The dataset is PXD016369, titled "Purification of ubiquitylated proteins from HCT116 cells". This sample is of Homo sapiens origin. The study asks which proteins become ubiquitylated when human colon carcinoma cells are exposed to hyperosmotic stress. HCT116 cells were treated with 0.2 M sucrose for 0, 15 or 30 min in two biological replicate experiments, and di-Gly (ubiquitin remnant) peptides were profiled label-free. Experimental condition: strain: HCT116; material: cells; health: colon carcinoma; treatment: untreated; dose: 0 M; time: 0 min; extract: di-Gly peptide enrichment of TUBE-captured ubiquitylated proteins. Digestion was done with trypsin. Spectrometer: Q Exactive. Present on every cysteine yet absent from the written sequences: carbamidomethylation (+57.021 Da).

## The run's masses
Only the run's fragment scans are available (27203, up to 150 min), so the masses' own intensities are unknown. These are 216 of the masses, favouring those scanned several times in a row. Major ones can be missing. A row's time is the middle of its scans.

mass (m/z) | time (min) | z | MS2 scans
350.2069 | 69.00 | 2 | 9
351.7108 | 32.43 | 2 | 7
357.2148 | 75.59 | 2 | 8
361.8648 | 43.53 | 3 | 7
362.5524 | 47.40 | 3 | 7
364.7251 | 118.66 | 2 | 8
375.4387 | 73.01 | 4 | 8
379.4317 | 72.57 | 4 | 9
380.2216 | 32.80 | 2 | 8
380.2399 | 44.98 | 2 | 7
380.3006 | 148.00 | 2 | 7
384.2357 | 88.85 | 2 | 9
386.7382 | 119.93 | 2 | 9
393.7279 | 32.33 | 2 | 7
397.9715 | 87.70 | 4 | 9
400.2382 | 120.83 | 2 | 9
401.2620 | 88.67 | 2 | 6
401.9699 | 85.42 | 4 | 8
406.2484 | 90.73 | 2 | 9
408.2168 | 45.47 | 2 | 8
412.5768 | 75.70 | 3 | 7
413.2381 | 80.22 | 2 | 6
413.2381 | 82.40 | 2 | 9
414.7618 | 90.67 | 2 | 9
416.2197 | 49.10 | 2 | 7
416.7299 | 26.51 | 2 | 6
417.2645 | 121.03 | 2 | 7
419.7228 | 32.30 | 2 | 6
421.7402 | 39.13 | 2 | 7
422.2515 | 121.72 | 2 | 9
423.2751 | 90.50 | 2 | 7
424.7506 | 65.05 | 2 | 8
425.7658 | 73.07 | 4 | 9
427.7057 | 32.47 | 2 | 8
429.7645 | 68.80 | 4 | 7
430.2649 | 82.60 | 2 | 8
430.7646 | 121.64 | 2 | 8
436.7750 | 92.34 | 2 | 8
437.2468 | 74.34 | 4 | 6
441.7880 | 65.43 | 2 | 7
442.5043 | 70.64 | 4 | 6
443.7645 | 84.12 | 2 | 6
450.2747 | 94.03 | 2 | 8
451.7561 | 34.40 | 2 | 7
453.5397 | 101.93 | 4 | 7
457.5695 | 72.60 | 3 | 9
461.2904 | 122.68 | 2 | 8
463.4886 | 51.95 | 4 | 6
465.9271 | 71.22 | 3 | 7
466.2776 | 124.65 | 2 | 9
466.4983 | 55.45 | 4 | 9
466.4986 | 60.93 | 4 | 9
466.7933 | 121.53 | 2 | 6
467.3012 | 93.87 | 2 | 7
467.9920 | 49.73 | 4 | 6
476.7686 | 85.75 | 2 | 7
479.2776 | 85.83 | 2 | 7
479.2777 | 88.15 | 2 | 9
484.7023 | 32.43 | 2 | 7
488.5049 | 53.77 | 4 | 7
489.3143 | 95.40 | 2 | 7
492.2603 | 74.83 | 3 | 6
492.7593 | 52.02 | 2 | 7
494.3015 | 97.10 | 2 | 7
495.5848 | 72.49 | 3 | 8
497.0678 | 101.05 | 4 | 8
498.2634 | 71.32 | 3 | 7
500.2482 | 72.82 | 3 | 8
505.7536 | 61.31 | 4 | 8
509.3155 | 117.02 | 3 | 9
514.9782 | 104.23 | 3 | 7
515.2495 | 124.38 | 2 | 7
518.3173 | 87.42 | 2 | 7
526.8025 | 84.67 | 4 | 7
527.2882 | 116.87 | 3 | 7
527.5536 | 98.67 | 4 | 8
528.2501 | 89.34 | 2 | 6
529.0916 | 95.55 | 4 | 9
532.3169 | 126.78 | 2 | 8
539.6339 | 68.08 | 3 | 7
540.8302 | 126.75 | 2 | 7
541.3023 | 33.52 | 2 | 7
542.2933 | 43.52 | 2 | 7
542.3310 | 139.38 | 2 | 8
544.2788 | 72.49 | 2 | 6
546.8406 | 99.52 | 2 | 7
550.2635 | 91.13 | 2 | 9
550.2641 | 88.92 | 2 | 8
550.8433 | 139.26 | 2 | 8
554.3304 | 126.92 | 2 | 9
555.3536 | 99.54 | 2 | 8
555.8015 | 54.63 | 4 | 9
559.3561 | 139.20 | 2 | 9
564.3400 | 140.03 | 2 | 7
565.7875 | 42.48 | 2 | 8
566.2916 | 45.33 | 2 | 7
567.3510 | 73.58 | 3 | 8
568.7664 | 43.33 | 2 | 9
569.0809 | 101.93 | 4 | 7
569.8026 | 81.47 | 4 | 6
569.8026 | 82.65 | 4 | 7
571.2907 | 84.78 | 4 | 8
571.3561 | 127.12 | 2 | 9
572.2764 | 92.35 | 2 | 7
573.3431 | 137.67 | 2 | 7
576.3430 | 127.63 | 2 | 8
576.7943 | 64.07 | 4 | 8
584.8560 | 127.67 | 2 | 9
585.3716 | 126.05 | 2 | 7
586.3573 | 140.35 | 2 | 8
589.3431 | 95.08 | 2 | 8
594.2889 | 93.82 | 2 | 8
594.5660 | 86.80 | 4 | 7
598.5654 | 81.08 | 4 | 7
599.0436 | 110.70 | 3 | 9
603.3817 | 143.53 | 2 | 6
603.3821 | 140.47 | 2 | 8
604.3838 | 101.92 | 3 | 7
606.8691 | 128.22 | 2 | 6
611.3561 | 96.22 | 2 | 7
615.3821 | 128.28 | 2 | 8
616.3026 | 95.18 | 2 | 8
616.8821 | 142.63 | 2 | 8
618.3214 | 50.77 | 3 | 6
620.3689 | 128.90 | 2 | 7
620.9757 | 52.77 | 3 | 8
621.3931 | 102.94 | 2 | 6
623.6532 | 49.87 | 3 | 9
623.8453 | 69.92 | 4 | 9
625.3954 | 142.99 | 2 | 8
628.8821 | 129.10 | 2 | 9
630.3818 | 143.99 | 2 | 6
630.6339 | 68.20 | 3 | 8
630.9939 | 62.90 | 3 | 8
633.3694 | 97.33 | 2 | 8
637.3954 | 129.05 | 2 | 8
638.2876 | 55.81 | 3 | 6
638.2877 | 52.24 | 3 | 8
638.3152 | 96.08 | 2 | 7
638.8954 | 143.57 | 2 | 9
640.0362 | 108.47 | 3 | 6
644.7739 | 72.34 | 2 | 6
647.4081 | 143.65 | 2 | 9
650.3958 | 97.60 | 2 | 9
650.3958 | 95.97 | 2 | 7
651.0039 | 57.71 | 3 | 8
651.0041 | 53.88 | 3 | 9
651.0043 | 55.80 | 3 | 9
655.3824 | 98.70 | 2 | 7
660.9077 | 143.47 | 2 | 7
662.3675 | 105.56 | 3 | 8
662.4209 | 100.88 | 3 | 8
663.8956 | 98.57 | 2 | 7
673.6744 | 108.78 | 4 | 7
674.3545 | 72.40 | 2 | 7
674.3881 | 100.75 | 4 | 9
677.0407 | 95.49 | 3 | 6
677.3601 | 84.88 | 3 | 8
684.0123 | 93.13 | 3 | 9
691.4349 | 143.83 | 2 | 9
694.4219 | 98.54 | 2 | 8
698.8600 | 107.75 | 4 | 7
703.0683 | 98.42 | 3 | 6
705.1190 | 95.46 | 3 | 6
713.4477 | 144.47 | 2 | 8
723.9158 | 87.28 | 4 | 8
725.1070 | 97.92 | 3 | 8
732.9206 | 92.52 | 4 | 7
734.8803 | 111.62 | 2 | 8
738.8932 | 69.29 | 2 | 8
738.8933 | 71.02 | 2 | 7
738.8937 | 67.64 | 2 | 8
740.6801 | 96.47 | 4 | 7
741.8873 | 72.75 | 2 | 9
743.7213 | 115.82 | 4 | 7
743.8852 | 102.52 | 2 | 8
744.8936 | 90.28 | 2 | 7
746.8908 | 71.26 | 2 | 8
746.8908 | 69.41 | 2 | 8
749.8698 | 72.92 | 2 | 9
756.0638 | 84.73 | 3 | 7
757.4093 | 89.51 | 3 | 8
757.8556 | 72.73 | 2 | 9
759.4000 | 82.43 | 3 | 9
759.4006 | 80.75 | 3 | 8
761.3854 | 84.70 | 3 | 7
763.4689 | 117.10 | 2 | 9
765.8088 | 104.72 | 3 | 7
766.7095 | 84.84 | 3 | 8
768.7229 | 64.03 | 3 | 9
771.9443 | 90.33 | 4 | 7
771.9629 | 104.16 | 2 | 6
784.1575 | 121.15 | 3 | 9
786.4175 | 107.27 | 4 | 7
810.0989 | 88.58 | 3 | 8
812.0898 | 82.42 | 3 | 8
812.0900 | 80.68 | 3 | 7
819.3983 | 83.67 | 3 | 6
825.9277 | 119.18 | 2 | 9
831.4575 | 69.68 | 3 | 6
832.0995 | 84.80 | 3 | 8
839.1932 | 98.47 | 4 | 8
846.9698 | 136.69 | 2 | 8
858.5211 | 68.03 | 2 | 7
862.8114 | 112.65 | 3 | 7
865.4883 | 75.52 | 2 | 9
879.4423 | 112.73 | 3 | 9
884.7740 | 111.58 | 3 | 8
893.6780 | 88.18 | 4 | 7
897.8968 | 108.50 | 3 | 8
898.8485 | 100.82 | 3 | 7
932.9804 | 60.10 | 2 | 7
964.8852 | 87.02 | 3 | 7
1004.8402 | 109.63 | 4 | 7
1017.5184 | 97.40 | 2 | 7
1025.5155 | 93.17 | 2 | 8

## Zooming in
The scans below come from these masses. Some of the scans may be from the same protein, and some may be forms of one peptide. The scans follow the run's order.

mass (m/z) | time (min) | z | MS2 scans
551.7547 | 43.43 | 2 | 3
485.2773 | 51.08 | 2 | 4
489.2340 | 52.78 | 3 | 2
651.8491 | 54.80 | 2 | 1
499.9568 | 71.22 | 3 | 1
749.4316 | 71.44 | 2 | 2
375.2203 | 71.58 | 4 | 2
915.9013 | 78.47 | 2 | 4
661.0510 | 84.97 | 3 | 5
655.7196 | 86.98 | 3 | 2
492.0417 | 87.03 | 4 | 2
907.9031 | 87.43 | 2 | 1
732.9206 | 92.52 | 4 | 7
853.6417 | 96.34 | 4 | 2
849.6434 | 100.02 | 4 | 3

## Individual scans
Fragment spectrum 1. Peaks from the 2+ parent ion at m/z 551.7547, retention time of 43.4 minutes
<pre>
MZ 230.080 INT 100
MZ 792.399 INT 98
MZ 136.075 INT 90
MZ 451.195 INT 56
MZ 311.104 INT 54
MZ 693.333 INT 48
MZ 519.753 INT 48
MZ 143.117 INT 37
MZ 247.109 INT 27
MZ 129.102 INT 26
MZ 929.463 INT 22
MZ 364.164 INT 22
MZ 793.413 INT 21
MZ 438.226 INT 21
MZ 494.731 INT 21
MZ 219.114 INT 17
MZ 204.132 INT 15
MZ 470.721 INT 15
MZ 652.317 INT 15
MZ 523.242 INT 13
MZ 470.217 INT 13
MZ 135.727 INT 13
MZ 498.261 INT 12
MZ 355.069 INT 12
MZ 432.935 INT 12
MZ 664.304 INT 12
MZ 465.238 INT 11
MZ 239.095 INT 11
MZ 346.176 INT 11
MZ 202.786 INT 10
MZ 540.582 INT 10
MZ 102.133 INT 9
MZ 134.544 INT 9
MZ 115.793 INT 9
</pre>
Fragment annotation:
129.102 → y1-H2O
136.075 → imm(Y)
204.132 → y2
247.109 → b2-CH4SO
311.104 → b2
346.176 → b3-CH4SO
364.164 → y3
451.195 → y4
470.217 → y7^2+
470.721 → y7^2+ 13C
519.753 → parent-CH4SO^2+
652.317 → b4
693.333 → y5
792.399 → y6
Rank 1: YM(+15.99)VK(+114.04)SCGK (confidence 0.99)
Protein: Large ribosomal subunit protein uL16 (RPL10, P27635)

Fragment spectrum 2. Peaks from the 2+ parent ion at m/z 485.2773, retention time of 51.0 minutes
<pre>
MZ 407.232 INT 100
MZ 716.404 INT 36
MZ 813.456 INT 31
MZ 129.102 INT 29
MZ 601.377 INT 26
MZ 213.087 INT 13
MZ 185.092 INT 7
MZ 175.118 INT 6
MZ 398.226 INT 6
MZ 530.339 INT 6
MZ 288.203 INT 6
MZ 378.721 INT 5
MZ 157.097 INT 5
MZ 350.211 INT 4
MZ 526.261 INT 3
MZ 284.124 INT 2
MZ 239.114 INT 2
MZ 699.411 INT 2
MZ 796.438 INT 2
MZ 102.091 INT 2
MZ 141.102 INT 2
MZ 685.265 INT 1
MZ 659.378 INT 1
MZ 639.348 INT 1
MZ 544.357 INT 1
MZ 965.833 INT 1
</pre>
Fragment annotation:
129.102 → a2
157.097 → b2
175.118 → y1
185.092 → int. PD-CO
213.087 → int. PD
284.124 → int. PDA
288.203 → y2
407.232 → y6^2+
526.261 → int. PDAK(+114.04)
530.339 → y3
601.377 → y4
639.348 → int. PDAK(+114.04)I
716.404 → y5
796.438 → y6-NH3
813.456 → y6
Rank 1: GVPDAK(+114.04)IR (confidence 0.99)
Protein: Large ribosomal subunit protein uL16 (RPL10, P27635) (or a close relative)

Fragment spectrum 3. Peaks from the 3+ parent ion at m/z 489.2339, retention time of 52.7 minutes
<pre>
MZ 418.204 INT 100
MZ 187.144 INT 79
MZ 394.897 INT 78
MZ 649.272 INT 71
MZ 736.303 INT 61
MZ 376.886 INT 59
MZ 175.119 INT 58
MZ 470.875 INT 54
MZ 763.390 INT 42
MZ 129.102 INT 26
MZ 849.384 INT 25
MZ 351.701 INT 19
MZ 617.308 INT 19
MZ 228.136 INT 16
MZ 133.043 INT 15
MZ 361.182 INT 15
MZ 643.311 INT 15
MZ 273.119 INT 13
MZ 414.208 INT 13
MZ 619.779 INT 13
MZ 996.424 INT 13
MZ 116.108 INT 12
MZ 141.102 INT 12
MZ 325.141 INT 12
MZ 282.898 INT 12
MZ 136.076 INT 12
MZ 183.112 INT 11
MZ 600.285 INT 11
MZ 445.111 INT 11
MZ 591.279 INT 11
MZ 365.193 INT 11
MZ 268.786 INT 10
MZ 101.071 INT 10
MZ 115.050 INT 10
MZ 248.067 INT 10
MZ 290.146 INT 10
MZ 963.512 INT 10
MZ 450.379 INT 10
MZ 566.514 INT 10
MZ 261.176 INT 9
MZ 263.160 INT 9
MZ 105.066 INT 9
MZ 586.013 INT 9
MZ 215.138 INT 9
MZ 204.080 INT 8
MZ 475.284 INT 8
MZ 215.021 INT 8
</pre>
Fragment annotation:
133.043 → imm(C(cam))
175.119 → y1
228.136 → b2
273.119 → y2-NH3
290.146 → y2
325.141 → y6^2+
361.182 → y3
418.204 → y4
600.285 → b4-NH3
617.308 → b4
619.779 → y10^2+
649.272 → y6
736.303 → y7
849.384 → y8
996.424 → y9
Rank 1: INK(+114.04)M(+15.99)LSCAGADR (confidence 0.99)
Protein: Large ribosomal subunit protein uL16 (RPL10, P27635) (or a close relative)

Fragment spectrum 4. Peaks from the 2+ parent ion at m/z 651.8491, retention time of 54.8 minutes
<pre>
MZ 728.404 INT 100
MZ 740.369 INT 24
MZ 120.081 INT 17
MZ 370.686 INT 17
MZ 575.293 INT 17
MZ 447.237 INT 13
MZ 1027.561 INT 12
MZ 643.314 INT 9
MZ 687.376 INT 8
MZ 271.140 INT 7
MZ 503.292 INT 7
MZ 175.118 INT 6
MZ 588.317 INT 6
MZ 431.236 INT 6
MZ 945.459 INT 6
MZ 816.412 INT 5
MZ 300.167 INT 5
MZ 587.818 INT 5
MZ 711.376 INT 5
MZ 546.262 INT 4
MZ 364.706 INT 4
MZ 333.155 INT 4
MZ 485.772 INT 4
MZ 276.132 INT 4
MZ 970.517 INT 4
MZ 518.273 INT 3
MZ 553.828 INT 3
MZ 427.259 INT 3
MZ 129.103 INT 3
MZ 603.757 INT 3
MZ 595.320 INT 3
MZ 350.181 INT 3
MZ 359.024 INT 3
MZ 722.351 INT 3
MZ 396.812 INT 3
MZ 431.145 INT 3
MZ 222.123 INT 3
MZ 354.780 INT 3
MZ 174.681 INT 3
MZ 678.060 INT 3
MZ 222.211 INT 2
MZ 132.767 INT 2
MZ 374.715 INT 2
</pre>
Fragment annotation:
120.081 → imm(F)
175.118 → y1
276.132 → b3
300.167 → int. GK(+114.04)
333.155 → b4
364.706 → y7^2+
447.237 → int. FGK(+114.04)
485.772 → y8^2+
503.292 → y5
518.273 → int. AFGK(+114.04)
575.293 → b5
587.818 → y10^2+
588.317 → y10^2+ 13C
711.376 → y7-NH3
728.404 → y7
1027.561 → y9
Rank 1: GAFGK(+114.04)PQGTVAR (confidence 0.99)
Protein: Large ribosomal subunit protein uL16 (RPL10, P27635) (or a close relative)

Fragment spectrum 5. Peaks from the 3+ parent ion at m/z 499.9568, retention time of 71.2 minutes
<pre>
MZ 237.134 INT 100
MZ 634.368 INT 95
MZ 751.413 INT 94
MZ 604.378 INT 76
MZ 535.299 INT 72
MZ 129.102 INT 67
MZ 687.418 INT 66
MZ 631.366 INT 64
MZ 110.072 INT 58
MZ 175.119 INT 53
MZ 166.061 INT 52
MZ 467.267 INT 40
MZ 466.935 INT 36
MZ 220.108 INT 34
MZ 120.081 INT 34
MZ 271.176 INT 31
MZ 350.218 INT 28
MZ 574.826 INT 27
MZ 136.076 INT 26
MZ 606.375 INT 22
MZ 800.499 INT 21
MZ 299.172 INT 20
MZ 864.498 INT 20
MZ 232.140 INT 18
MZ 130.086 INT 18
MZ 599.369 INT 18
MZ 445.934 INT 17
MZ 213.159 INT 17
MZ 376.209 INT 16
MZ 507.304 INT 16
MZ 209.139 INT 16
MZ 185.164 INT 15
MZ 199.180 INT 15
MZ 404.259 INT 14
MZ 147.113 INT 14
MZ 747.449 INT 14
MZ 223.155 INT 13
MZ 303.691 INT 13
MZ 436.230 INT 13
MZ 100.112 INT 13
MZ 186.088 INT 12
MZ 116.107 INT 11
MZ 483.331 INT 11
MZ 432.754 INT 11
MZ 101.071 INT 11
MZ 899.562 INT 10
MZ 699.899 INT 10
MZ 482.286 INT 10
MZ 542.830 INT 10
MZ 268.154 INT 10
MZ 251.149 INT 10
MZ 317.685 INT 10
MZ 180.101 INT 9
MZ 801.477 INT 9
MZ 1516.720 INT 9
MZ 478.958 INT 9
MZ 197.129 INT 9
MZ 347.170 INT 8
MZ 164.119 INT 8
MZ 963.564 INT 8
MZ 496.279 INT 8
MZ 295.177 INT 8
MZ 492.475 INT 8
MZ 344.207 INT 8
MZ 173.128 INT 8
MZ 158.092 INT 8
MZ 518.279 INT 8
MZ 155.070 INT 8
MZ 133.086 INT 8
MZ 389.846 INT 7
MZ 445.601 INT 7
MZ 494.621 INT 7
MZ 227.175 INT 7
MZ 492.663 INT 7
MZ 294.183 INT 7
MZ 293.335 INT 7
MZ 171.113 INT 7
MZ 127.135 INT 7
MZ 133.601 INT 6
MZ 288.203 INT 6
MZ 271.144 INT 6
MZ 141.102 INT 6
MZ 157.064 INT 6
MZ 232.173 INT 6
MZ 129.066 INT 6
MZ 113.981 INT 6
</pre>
Fragment annotation:
101.071 → imm(Q)
110.072 → imm(H)
129.102 → y1-H2O
130.086 → y1-NH3
147.113 → y1
158.092 → int. GQ-CO
171.113 → int. IG
185.164 → int. VI-CO
186.088 → int. GQ
209.139 → a2
213.159 → int. VI
223.155 → int. HI-CO
237.134 → b2
251.149 → int. HI
268.154 → b5^2+
294.183 → y5-NH3^2+
299.172 → int. IGQ
317.685 → b6^2+
350.218 → b3
376.209 → y6^2+
404.259 → y3
432.754 → y7^2+
436.230 → int. HIGQ
466.935 → y12^3+
467.267 → y12^3+ 13C
482.286 → y8^2+
507.304 → a5
535.299 → b5
542.830 → y10-CH4SO^2+
574.826 → y10^2+
599.369 → y11-CH4SO^2+
604.378 → y5
606.375 → a6
631.366 → y11^2+
634.368 → b6
687.418 → y6-CH4SO
699.899 → y12^2+
747.449 → b7
751.413 → y6
800.499 → y7-CH4SO
864.498 → y7
899.562 → y8-CH4SO
963.564 → y8
Rank 1: VHIGQVIM(+15.99)SIRTK (confidence 0.99)
Protein: Large ribosomal subunit protein uL16 (RPL10, P27635) (or a close relative)

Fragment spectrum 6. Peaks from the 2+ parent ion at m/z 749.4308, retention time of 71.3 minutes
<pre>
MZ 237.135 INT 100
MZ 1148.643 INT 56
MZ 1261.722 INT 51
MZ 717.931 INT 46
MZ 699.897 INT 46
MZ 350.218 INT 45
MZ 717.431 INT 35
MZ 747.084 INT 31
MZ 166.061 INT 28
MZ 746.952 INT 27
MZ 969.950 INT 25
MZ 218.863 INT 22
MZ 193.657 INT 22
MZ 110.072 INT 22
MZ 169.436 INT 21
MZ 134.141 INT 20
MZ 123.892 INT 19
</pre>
Same neutral mass as scan 5, in a different charge state and at about the same time. Shared peaks include scan 5's b2, b3 and y12^2+.
Fragment annotation:
110.072 → imm(H)
237.135 → b2
350.218 → b3
699.897 → y12^2+
717.431 → parent-CH4SO^2+
717.931 → parent-CH4SO^2+ 13C
1148.643 → y10
1261.722 → y11
Rank 1: VHIGQVIM(+15.99)SIRTK (confidence 0.90)
Protein: Large ribosomal subunit protein uL16 (RPL10, P27635) (or a close relative)

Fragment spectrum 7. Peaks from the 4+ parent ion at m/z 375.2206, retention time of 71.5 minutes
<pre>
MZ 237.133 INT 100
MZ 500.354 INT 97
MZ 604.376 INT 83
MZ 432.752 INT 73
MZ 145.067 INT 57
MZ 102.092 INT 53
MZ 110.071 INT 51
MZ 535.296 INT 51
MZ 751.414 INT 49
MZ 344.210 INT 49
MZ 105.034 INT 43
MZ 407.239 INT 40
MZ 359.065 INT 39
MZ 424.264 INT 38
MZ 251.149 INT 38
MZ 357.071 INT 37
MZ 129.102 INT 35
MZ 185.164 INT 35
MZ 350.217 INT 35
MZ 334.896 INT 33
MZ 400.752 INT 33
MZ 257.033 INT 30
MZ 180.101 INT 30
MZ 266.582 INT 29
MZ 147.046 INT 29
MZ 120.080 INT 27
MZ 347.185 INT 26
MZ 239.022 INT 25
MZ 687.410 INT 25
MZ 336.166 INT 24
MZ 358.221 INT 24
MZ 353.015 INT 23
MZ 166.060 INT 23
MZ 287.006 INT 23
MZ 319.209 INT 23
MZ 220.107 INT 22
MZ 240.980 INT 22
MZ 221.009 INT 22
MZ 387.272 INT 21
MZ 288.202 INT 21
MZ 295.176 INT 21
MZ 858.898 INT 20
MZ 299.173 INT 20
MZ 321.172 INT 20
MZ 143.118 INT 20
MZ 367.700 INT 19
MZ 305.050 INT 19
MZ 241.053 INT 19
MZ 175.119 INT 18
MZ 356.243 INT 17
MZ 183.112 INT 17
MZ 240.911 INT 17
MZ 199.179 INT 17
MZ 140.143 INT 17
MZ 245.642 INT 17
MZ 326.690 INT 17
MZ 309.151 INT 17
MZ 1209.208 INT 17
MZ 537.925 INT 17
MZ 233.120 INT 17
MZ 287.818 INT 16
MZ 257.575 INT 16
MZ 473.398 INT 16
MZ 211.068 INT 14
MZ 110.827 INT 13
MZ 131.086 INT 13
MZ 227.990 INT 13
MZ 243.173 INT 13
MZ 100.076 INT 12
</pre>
The same neutral mass as scan 5, in a different charge state and at about the same time. Recurring here: scan 5's b2, b3, b5, y5, y6 and y7^2+.
Fragment annotation:
110.071 → imm(H)
129.102 → y1-H2O
237.133 → b2
299.173 → int. IGQ
350.217 → b3
400.752 → y7-CH4SO^2+
407.239 → b4
432.752 → y7^2+
535.296 → b5
604.376 → y5
687.410 → y6-CH4SO
751.414 → y6
Rank 1: VHIGQVIM(+15.99)SIRTK (confidence 0.99)
Protein: Large ribosomal subunit protein uL16 (RPL10, P27635) (or a close relative)

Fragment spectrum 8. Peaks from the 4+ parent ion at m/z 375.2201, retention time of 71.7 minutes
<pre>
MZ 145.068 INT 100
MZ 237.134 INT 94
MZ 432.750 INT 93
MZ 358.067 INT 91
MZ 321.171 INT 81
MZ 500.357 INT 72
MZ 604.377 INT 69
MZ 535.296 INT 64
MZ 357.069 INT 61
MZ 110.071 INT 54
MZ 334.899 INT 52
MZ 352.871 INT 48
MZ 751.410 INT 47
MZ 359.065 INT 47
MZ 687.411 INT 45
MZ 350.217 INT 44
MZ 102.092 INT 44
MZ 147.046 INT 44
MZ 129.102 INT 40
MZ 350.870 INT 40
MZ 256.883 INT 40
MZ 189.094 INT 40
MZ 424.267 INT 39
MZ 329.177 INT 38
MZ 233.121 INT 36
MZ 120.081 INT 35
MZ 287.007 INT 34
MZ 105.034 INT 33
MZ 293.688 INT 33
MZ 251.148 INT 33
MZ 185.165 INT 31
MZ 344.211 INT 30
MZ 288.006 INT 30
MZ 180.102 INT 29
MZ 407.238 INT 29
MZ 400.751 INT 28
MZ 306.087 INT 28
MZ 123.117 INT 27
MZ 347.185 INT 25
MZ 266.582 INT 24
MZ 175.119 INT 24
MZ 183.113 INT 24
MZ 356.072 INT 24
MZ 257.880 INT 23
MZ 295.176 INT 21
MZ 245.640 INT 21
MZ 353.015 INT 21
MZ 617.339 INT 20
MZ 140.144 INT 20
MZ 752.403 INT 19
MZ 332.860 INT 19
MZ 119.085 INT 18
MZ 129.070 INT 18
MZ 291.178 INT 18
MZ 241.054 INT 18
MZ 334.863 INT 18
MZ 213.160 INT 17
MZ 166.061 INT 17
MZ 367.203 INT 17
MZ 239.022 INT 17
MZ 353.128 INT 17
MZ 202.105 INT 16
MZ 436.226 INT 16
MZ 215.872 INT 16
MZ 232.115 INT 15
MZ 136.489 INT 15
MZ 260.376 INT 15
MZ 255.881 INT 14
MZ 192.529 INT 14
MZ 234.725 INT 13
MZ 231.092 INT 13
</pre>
Same precursor as scan 7 and at about the same time. Recurring here: that scan's b2, b3, b4, b5, y5, y6 and y7^2+.
Fragment annotation:
110.071 → imm(H)
129.102 → y1-H2O
237.134 → b2
293.688 → y5-H2O^2+
350.217 → b3
367.203 → y6-H2O^2+
400.751 → y7-CH4SO^2+
407.238 → b4
432.750 → y7^2+
436.226 → int. HIGQ
535.296 → b5
604.377 → y5
617.339 → b6-NH3
687.411 → y6-CH4SO
751.410 → y6
Rank 1: VHIGQVIM(+15.99)SIRTK (confidence 0.99)
Protein: Large ribosomal subunit protein uL16 (RPL10, P27635) (or a close relative)

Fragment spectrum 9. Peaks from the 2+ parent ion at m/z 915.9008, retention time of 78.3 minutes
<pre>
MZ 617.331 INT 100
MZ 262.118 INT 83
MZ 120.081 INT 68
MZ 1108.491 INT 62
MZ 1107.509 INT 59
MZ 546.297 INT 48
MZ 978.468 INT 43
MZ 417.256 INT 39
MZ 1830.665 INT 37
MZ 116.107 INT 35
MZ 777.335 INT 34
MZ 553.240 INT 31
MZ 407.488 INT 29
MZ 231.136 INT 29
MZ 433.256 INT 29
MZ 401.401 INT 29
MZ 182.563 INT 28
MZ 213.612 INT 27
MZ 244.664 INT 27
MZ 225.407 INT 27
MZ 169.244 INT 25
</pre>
Fragment annotation:
120.081 → imm(F)
262.118 → b2
417.256 → y2
546.297 → y3
617.331 → y4
978.468 → y7
1107.509 → y8
Rank 1: FNADEFEDM(+15.99)VAEK(+114.04)R (confidence 0.90)
Protein: Large ribosomal subunit protein uL16 (RPL10, P27635)

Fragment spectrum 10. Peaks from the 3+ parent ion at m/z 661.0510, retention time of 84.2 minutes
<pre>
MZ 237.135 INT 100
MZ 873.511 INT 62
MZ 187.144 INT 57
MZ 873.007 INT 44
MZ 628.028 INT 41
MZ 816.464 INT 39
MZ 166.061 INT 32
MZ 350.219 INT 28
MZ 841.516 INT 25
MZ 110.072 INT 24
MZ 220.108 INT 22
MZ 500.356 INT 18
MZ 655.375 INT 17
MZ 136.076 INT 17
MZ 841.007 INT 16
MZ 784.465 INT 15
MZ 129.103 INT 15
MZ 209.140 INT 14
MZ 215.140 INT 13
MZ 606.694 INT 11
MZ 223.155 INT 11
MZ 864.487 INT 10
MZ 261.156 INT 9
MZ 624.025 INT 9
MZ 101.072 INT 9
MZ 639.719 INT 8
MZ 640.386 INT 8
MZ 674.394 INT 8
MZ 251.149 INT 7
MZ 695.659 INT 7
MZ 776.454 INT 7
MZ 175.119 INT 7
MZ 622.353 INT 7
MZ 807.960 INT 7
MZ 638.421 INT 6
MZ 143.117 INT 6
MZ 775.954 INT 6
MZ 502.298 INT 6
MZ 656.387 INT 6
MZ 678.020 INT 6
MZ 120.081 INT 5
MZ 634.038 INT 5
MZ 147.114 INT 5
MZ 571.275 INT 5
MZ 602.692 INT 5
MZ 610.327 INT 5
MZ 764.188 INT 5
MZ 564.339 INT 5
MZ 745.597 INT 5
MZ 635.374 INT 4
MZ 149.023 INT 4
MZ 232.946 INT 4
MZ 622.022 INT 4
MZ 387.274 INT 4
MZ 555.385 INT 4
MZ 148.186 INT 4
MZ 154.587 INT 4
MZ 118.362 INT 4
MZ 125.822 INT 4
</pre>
Compared with scan 7, this peptide measures about 483.28 Da heavier. Shared peaks include scan 7's b2 and b3. Shifted by that mass, divided by the ion's charge: scan 7's y7^2+ to 674.394 (y11^2+ here).
Fragment annotation:
101.072 → imm(Q)
110.072 → imm(H)
129.103 → y1-H2O
147.114 → y1
209.140 → a2
237.135 → b2
261.156 → y2
350.219 → b3
502.298 → y4
628.028 → y16^3+
639.719 → parent-CH4SO^3+
655.375 → parent-NH3^3+
674.394 → y11^2+
784.465 → y14-CH4SO^2+
807.960 → y14-NH3^2+
816.464 → y14^2+
841.007 → y15-CH4SO^2+
841.516 → y15-CH4SO^2+ 13C
864.487 → y15-NH3^2+
873.007 → y15^2+
873.511 → y15^2+ 13C
Rank 1: VHIGQVIM(+15.99)SIRTKLQNK (confidence 0.90)
Protein: Large ribosomal subunit protein uL16 (RPL10, P27635)

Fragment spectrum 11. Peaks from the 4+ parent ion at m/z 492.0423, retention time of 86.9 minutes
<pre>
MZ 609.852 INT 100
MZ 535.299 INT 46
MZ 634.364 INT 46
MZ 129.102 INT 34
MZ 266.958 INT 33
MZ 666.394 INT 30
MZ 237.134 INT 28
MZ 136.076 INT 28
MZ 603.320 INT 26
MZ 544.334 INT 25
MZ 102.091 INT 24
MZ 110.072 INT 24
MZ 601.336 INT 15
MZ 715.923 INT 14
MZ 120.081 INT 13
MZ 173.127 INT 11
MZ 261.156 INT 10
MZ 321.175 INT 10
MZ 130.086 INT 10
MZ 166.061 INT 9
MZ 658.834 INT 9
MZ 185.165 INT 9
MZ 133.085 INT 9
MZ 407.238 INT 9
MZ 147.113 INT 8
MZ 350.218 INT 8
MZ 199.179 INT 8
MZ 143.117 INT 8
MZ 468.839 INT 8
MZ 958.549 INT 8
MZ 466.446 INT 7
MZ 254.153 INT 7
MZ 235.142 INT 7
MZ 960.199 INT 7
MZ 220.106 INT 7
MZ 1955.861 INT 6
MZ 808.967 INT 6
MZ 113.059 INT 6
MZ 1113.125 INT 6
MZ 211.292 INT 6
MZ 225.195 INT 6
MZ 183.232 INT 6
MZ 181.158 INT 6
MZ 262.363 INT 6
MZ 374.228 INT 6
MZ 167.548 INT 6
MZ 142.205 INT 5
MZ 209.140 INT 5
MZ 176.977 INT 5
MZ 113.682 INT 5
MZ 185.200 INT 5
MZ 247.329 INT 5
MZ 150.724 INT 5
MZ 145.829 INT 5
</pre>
Against scan 10, this peptide measures about 15.99 Da lighter. Shared peaks include that scan's b2, b3, y1 and y2. Shifted by that mass, divided by the ion's charge: scan 10's y11^2+ to 666.394.
Fragment annotation:
110.072 → imm(H)
129.102 → y1-H2O
130.086 → y1-NH3
147.113 → y1
209.140 → a2
237.134 → b2
261.156 → y2
350.218 → b3
374.228 → b7^2+
407.238 → b4
535.299 → b5
544.334 → y9^2+
601.336 → y10-NH3^2+
609.852 → y10^2+
634.364 → b6
666.394 → y11^2+
715.923 → y12^2+
Rank 1: VHIGQVIMSIRTKLQNK (confidence 0.99)
Protein: Large ribosomal subunit protein uL16 (RPL10, P27635)

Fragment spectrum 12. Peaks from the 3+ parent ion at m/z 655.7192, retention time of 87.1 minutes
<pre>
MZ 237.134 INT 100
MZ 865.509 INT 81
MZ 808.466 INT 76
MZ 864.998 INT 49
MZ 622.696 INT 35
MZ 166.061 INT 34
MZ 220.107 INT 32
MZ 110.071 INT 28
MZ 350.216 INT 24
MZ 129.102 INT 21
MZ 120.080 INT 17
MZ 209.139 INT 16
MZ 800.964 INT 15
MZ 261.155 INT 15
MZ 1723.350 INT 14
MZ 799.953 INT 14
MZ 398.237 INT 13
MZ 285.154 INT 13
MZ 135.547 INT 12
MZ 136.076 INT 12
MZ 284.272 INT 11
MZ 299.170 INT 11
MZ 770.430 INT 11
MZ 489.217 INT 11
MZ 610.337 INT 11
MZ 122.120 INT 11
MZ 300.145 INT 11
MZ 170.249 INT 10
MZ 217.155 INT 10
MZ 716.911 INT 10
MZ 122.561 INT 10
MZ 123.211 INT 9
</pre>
Same neutral mass as scan 11, in a different charge state and at about the same time. The peaks in common include scan 11's b2, b3 and y2.
Fragment annotation:
110.071 → imm(H)
129.102 → y1-H2O
209.139 → a2
237.134 → b2
261.155 → y2
285.154 → int. GQV
299.170 → int. IGQ
350.216 → b3
398.237 → int. IGQV
622.696 → y16^3+
799.953 → y14-NH3^2+
808.466 → y14^2+
Rank 1: VHIGQVIMSIRTKLQNK (confidence 0.60)
Protein: Large ribosomal subunit protein uL16 (RPL10, P27635), if the peptide is right

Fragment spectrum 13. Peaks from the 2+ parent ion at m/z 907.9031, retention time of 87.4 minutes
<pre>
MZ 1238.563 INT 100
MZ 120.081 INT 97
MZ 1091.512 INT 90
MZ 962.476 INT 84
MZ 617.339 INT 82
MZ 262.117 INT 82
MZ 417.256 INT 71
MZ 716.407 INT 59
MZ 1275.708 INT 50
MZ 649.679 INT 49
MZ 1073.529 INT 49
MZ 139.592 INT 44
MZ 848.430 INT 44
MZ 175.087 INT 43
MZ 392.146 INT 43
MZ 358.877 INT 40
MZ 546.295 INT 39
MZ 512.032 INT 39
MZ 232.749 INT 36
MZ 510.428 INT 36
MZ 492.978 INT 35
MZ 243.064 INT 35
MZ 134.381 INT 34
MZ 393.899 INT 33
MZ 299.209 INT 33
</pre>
Against scan 9, the neutral mass is about 16.00 Da lighter. Shared peaks include scan 9's b2, y2, y3 and y4. Shifted by that mass: scan 9's y7 to 962.476, y8 to 1091.512.
Fragment annotation:
120.081 → imm(F)
262.117 → b2
392.146 → int. DEF
417.256 → y2
546.295 → y3
617.339 → y4
716.407 → y5
962.476 → y7
1091.512 → y8
1238.563 → y9
Rank 1: FNADEFEDMVAEK(+114.04)R (confidence 0.99)
Protein: Large ribosomal subunit protein uL16 (RPL10, P27635)

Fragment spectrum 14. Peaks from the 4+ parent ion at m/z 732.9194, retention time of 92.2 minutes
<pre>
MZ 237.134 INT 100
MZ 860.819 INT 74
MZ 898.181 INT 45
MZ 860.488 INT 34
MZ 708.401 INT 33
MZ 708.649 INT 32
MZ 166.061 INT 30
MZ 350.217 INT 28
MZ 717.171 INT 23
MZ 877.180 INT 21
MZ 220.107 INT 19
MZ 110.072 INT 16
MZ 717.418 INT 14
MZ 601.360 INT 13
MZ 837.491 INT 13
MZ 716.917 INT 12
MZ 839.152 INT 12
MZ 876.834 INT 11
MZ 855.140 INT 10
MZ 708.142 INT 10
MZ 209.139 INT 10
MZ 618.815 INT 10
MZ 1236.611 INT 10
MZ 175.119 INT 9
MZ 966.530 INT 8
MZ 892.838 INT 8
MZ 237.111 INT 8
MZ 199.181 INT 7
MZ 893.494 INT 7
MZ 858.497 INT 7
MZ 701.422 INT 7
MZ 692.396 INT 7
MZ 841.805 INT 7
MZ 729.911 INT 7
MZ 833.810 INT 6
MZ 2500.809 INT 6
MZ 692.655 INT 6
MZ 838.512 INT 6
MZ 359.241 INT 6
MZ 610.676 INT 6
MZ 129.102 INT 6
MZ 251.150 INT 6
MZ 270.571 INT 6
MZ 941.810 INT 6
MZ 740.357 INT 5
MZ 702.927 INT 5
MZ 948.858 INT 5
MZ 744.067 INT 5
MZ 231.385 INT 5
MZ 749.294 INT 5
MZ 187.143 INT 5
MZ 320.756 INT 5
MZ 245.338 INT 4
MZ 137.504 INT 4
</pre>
Fragment annotation:
110.072 → imm(H)
175.119 → y1
209.139 → a2
237.134 → b2
350.217 → b3
359.241 → y3
601.360 → y5
716.917 → parent-CH4SO^4+
717.171 → parent-CH4SO^4+ 13C
717.418 → parent-CH4SO^4+ 13C2
837.491 → y7
860.488 → y22^3+
860.819 → y22^3+ 13C
898.181 → y23^3+
966.530 → y8
Rank 1: VHIGQVIM(+15.99)SIRTKLQNKEHVIEALR (confidence 0.90)
Protein: Large ribosomal subunit protein uL16 (RPL10, P27635)

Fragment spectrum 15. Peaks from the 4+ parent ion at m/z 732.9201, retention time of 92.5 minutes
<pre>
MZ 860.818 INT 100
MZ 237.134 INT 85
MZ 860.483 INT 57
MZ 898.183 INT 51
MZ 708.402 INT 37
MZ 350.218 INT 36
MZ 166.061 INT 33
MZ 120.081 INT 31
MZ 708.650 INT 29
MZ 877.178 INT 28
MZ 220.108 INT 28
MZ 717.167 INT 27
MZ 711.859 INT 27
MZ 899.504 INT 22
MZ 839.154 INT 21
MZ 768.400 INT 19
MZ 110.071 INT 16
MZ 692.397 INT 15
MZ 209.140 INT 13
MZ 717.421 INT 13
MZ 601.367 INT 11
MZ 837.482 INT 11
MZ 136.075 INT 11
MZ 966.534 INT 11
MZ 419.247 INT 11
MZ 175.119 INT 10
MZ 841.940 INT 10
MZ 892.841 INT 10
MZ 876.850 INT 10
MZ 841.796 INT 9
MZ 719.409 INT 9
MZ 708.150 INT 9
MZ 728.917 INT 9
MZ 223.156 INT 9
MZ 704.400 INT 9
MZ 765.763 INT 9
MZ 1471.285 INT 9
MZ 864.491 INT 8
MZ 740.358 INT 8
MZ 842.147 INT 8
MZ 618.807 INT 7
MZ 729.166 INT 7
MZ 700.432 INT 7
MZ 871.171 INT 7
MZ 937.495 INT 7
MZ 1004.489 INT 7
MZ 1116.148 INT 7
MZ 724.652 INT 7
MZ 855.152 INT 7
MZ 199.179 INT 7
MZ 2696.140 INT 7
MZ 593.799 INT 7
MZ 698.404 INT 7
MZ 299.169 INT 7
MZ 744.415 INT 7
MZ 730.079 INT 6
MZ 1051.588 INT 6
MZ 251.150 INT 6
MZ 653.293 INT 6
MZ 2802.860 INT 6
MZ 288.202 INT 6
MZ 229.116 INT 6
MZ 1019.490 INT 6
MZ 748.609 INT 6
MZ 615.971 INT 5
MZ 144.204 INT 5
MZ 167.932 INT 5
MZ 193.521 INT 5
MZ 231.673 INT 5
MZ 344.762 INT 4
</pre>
The same precursor as scan 14 and at about the same time. The peaks in common include that scan's b2, b3, y1, y5, y7, y8, y22^3+ and y23^3+.
Fragment annotation:
110.071 → imm(H)
175.119 → y1
209.140 → a2
237.134 → b2
288.202 → y2
299.169 → int. IGQ
350.218 → b3
419.247 → y7^2+
601.367 → y5
700.432 → y6
708.150 → y24^4+
765.763 → y19^3+
837.482 → y7
860.483 → y22^3+
860.818 → y22^3+ 13C
898.183 → y23^3+
966.534 → y8
Rank 1: VHIGQVIM(+15.99)SIRTKLQNKEHVIEALR (confidence 0.90)
Protein: Large ribosomal subunit protein uL16 (RPL10, P27635)

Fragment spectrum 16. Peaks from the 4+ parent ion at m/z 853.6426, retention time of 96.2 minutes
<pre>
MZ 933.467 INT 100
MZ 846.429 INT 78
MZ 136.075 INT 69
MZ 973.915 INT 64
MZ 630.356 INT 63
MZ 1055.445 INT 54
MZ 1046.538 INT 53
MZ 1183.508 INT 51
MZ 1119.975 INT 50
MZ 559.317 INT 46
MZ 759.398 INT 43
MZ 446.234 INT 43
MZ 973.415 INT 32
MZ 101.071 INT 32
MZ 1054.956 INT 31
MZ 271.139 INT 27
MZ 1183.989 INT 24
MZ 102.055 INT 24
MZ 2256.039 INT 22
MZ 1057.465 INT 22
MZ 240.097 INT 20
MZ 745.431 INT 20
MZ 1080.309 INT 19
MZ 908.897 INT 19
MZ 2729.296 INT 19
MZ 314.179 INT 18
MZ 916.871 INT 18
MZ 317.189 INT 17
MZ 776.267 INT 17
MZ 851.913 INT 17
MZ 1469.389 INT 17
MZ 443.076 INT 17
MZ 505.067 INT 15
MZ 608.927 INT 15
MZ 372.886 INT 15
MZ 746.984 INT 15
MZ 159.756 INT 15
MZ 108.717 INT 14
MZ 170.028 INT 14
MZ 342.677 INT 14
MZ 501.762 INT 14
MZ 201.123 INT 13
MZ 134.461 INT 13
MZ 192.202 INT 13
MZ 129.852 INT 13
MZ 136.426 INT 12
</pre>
Fragment annotation:
101.071 → imm(Q)
102.055 → imm(E)
136.075 → imm(Y)
201.123 → int. LS
314.179 → b2
317.189 → y3
446.234 → y4
559.317 → y5
630.356 → y6
759.398 → y7
846.429 → y8
908.897 → b15^2+
933.467 → y9
973.415 → b16^2+
973.915 → b16^2+ 13C
1046.538 → y10
1054.956 → b17^2+
1183.508 → b19^2+
Rank 1: AK(+114.04)VDEFPLCGHM(+15.99)VSDEYEQLSSEALEAAR (confidence 0.90)
Protein: Large ribosomal subunit protein uL16 (RPL10, P27635)

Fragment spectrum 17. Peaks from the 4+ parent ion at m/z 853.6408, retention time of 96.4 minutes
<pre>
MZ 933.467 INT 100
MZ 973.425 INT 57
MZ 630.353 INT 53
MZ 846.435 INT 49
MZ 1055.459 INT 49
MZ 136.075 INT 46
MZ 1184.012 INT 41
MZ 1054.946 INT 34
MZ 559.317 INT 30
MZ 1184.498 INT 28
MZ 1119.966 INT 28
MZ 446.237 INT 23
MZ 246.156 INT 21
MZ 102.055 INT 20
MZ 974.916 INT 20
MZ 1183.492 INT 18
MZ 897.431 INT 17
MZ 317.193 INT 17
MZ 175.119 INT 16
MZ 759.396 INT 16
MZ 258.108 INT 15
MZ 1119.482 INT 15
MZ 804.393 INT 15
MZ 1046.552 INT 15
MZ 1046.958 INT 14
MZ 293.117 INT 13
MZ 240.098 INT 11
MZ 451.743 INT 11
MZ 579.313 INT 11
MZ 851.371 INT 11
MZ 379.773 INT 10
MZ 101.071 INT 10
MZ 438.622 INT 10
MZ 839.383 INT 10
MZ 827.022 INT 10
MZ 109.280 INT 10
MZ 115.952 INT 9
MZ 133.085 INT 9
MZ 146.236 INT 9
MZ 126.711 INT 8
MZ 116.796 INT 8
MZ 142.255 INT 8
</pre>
Same precursor as scan 16 and at about the same time. The peaks in common include scan 16's y3, y4, y5, y6, y7, y8, y9 and y10.
Fragment annotation:
101.071 → imm(Q)
102.055 → imm(E)
136.075 → imm(Y)
175.119 → y1
240.098 → int. EQ-H2O
246.156 → y2
258.108 → int. EQ
317.193 → y3
446.237 → y4
559.317 → y5
630.353 → y6
759.396 → y7
804.393 → b6
827.022 → b20^3+
846.435 → y8
933.467 → y9
973.425 → b16^2+
1046.552 → y10
1054.946 → b17^2+
1119.482 → b18^2+
1183.492 → b19^2+
Rank 1: AK(+114.04)VDEFPLCGHM(+15.99)VSDEYEQLSSEALEAAR (confidence 0.98)
Protein: Large ribosomal subunit protein uL16 (RPL10, P27635)

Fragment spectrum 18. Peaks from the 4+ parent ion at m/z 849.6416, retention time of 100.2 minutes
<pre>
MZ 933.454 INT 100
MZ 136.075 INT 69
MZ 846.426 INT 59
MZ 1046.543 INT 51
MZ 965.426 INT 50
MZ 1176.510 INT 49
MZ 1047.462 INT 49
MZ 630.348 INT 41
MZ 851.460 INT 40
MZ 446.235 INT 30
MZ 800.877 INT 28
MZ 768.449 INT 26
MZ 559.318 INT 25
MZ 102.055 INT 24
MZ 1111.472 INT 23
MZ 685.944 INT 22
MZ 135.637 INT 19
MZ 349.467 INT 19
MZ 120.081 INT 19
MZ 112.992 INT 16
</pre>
Against scan 17, this peptide measures about 16.00 Da lighter. Recurring here: that scan's y4, y5, y6, y8, y9 and y10. Moved by the same mass, divided by the ion's charge: that scan's b16^2+ to 965.426, b18^2+ to 1111.472.
Fragment annotation:
102.055 → imm(E)
120.081 → imm(F)
136.075 → imm(Y)
446.235 → y4
559.318 → y5
630.348 → y6
846.426 → y8
933.454 → y9
965.426 → b16^2+
1046.543 → y10
1111.472 → b18^2+
Rank 1: AK(+114.04)VDEFPLCGHMVSDEYEQLSSEALEAAR (confidence 0.90)
Protein: Large ribosomal subunit protein uL16 (RPL10, P27635)

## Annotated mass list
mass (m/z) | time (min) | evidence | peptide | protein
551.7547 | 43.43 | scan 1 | YM(+15.99)VK(+114.04)SCGK | RPL10
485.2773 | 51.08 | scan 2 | GVPDAK(+114.04)IR | RPL10 (or a close relative)
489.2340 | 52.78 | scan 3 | INK(+114.04)M(+15.99)LSCAGADR | RPL10 (or a close relative)
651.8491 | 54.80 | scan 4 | GAFGK(+114.04)PQGTVAR | RPL10 (or a close relative)
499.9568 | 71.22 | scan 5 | VHIGQVIM(+15.99)SIRTK | RPL10 (or a close relative)
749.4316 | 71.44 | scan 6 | VHIGQVIM(+15.99)SIRTK | RPL10 (or a close relative)
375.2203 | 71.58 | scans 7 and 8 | VHIGQVIM(+15.99)SIRTK | RPL10 (or a close relative)
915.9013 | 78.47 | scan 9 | FNADEFEDM(+15.99)VAEK(+114.04)R | RPL10
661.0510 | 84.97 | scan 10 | VHIGQVIM(+15.99)SIRTKLQNK | RPL10
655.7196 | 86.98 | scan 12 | VHIGQVIMSIRTKLQNK (uncertain) | RPL10, if the peptide is right
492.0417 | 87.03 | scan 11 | VHIGQVIMSIRTKLQNK | RPL10
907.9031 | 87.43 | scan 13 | FNADEFEDMVAEK(+114.04)R | RPL10
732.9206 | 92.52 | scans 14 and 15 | VHIGQVIM(+15.99)SIRTKLQNKEHVIEALR | RPL10
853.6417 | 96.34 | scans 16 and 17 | AK(+114.04)VDEFPLCGHM(+15.99)VSDEYEQLSSEALEAAR | RPL10
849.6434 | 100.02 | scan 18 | AK(+114.04)VDEFPLCGHMVSDEYEQLSSEALEAAR | RPL10

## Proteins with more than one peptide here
- Scans 1, 2, 3, 4, 5, 6, 7, 8, 9, 10, 11, 13, 14, 15, 16, 17 and 18: 9 peptides of Large ribosomal subunit protein uL16 (RPL10, P27635). These scans cover residues 25-32, 41-69, 75-82, 99-110, 117-153 and 176-189 of its 214 residues. 4 of the peptides could also come from a close relative. Scan 12 may belong here too.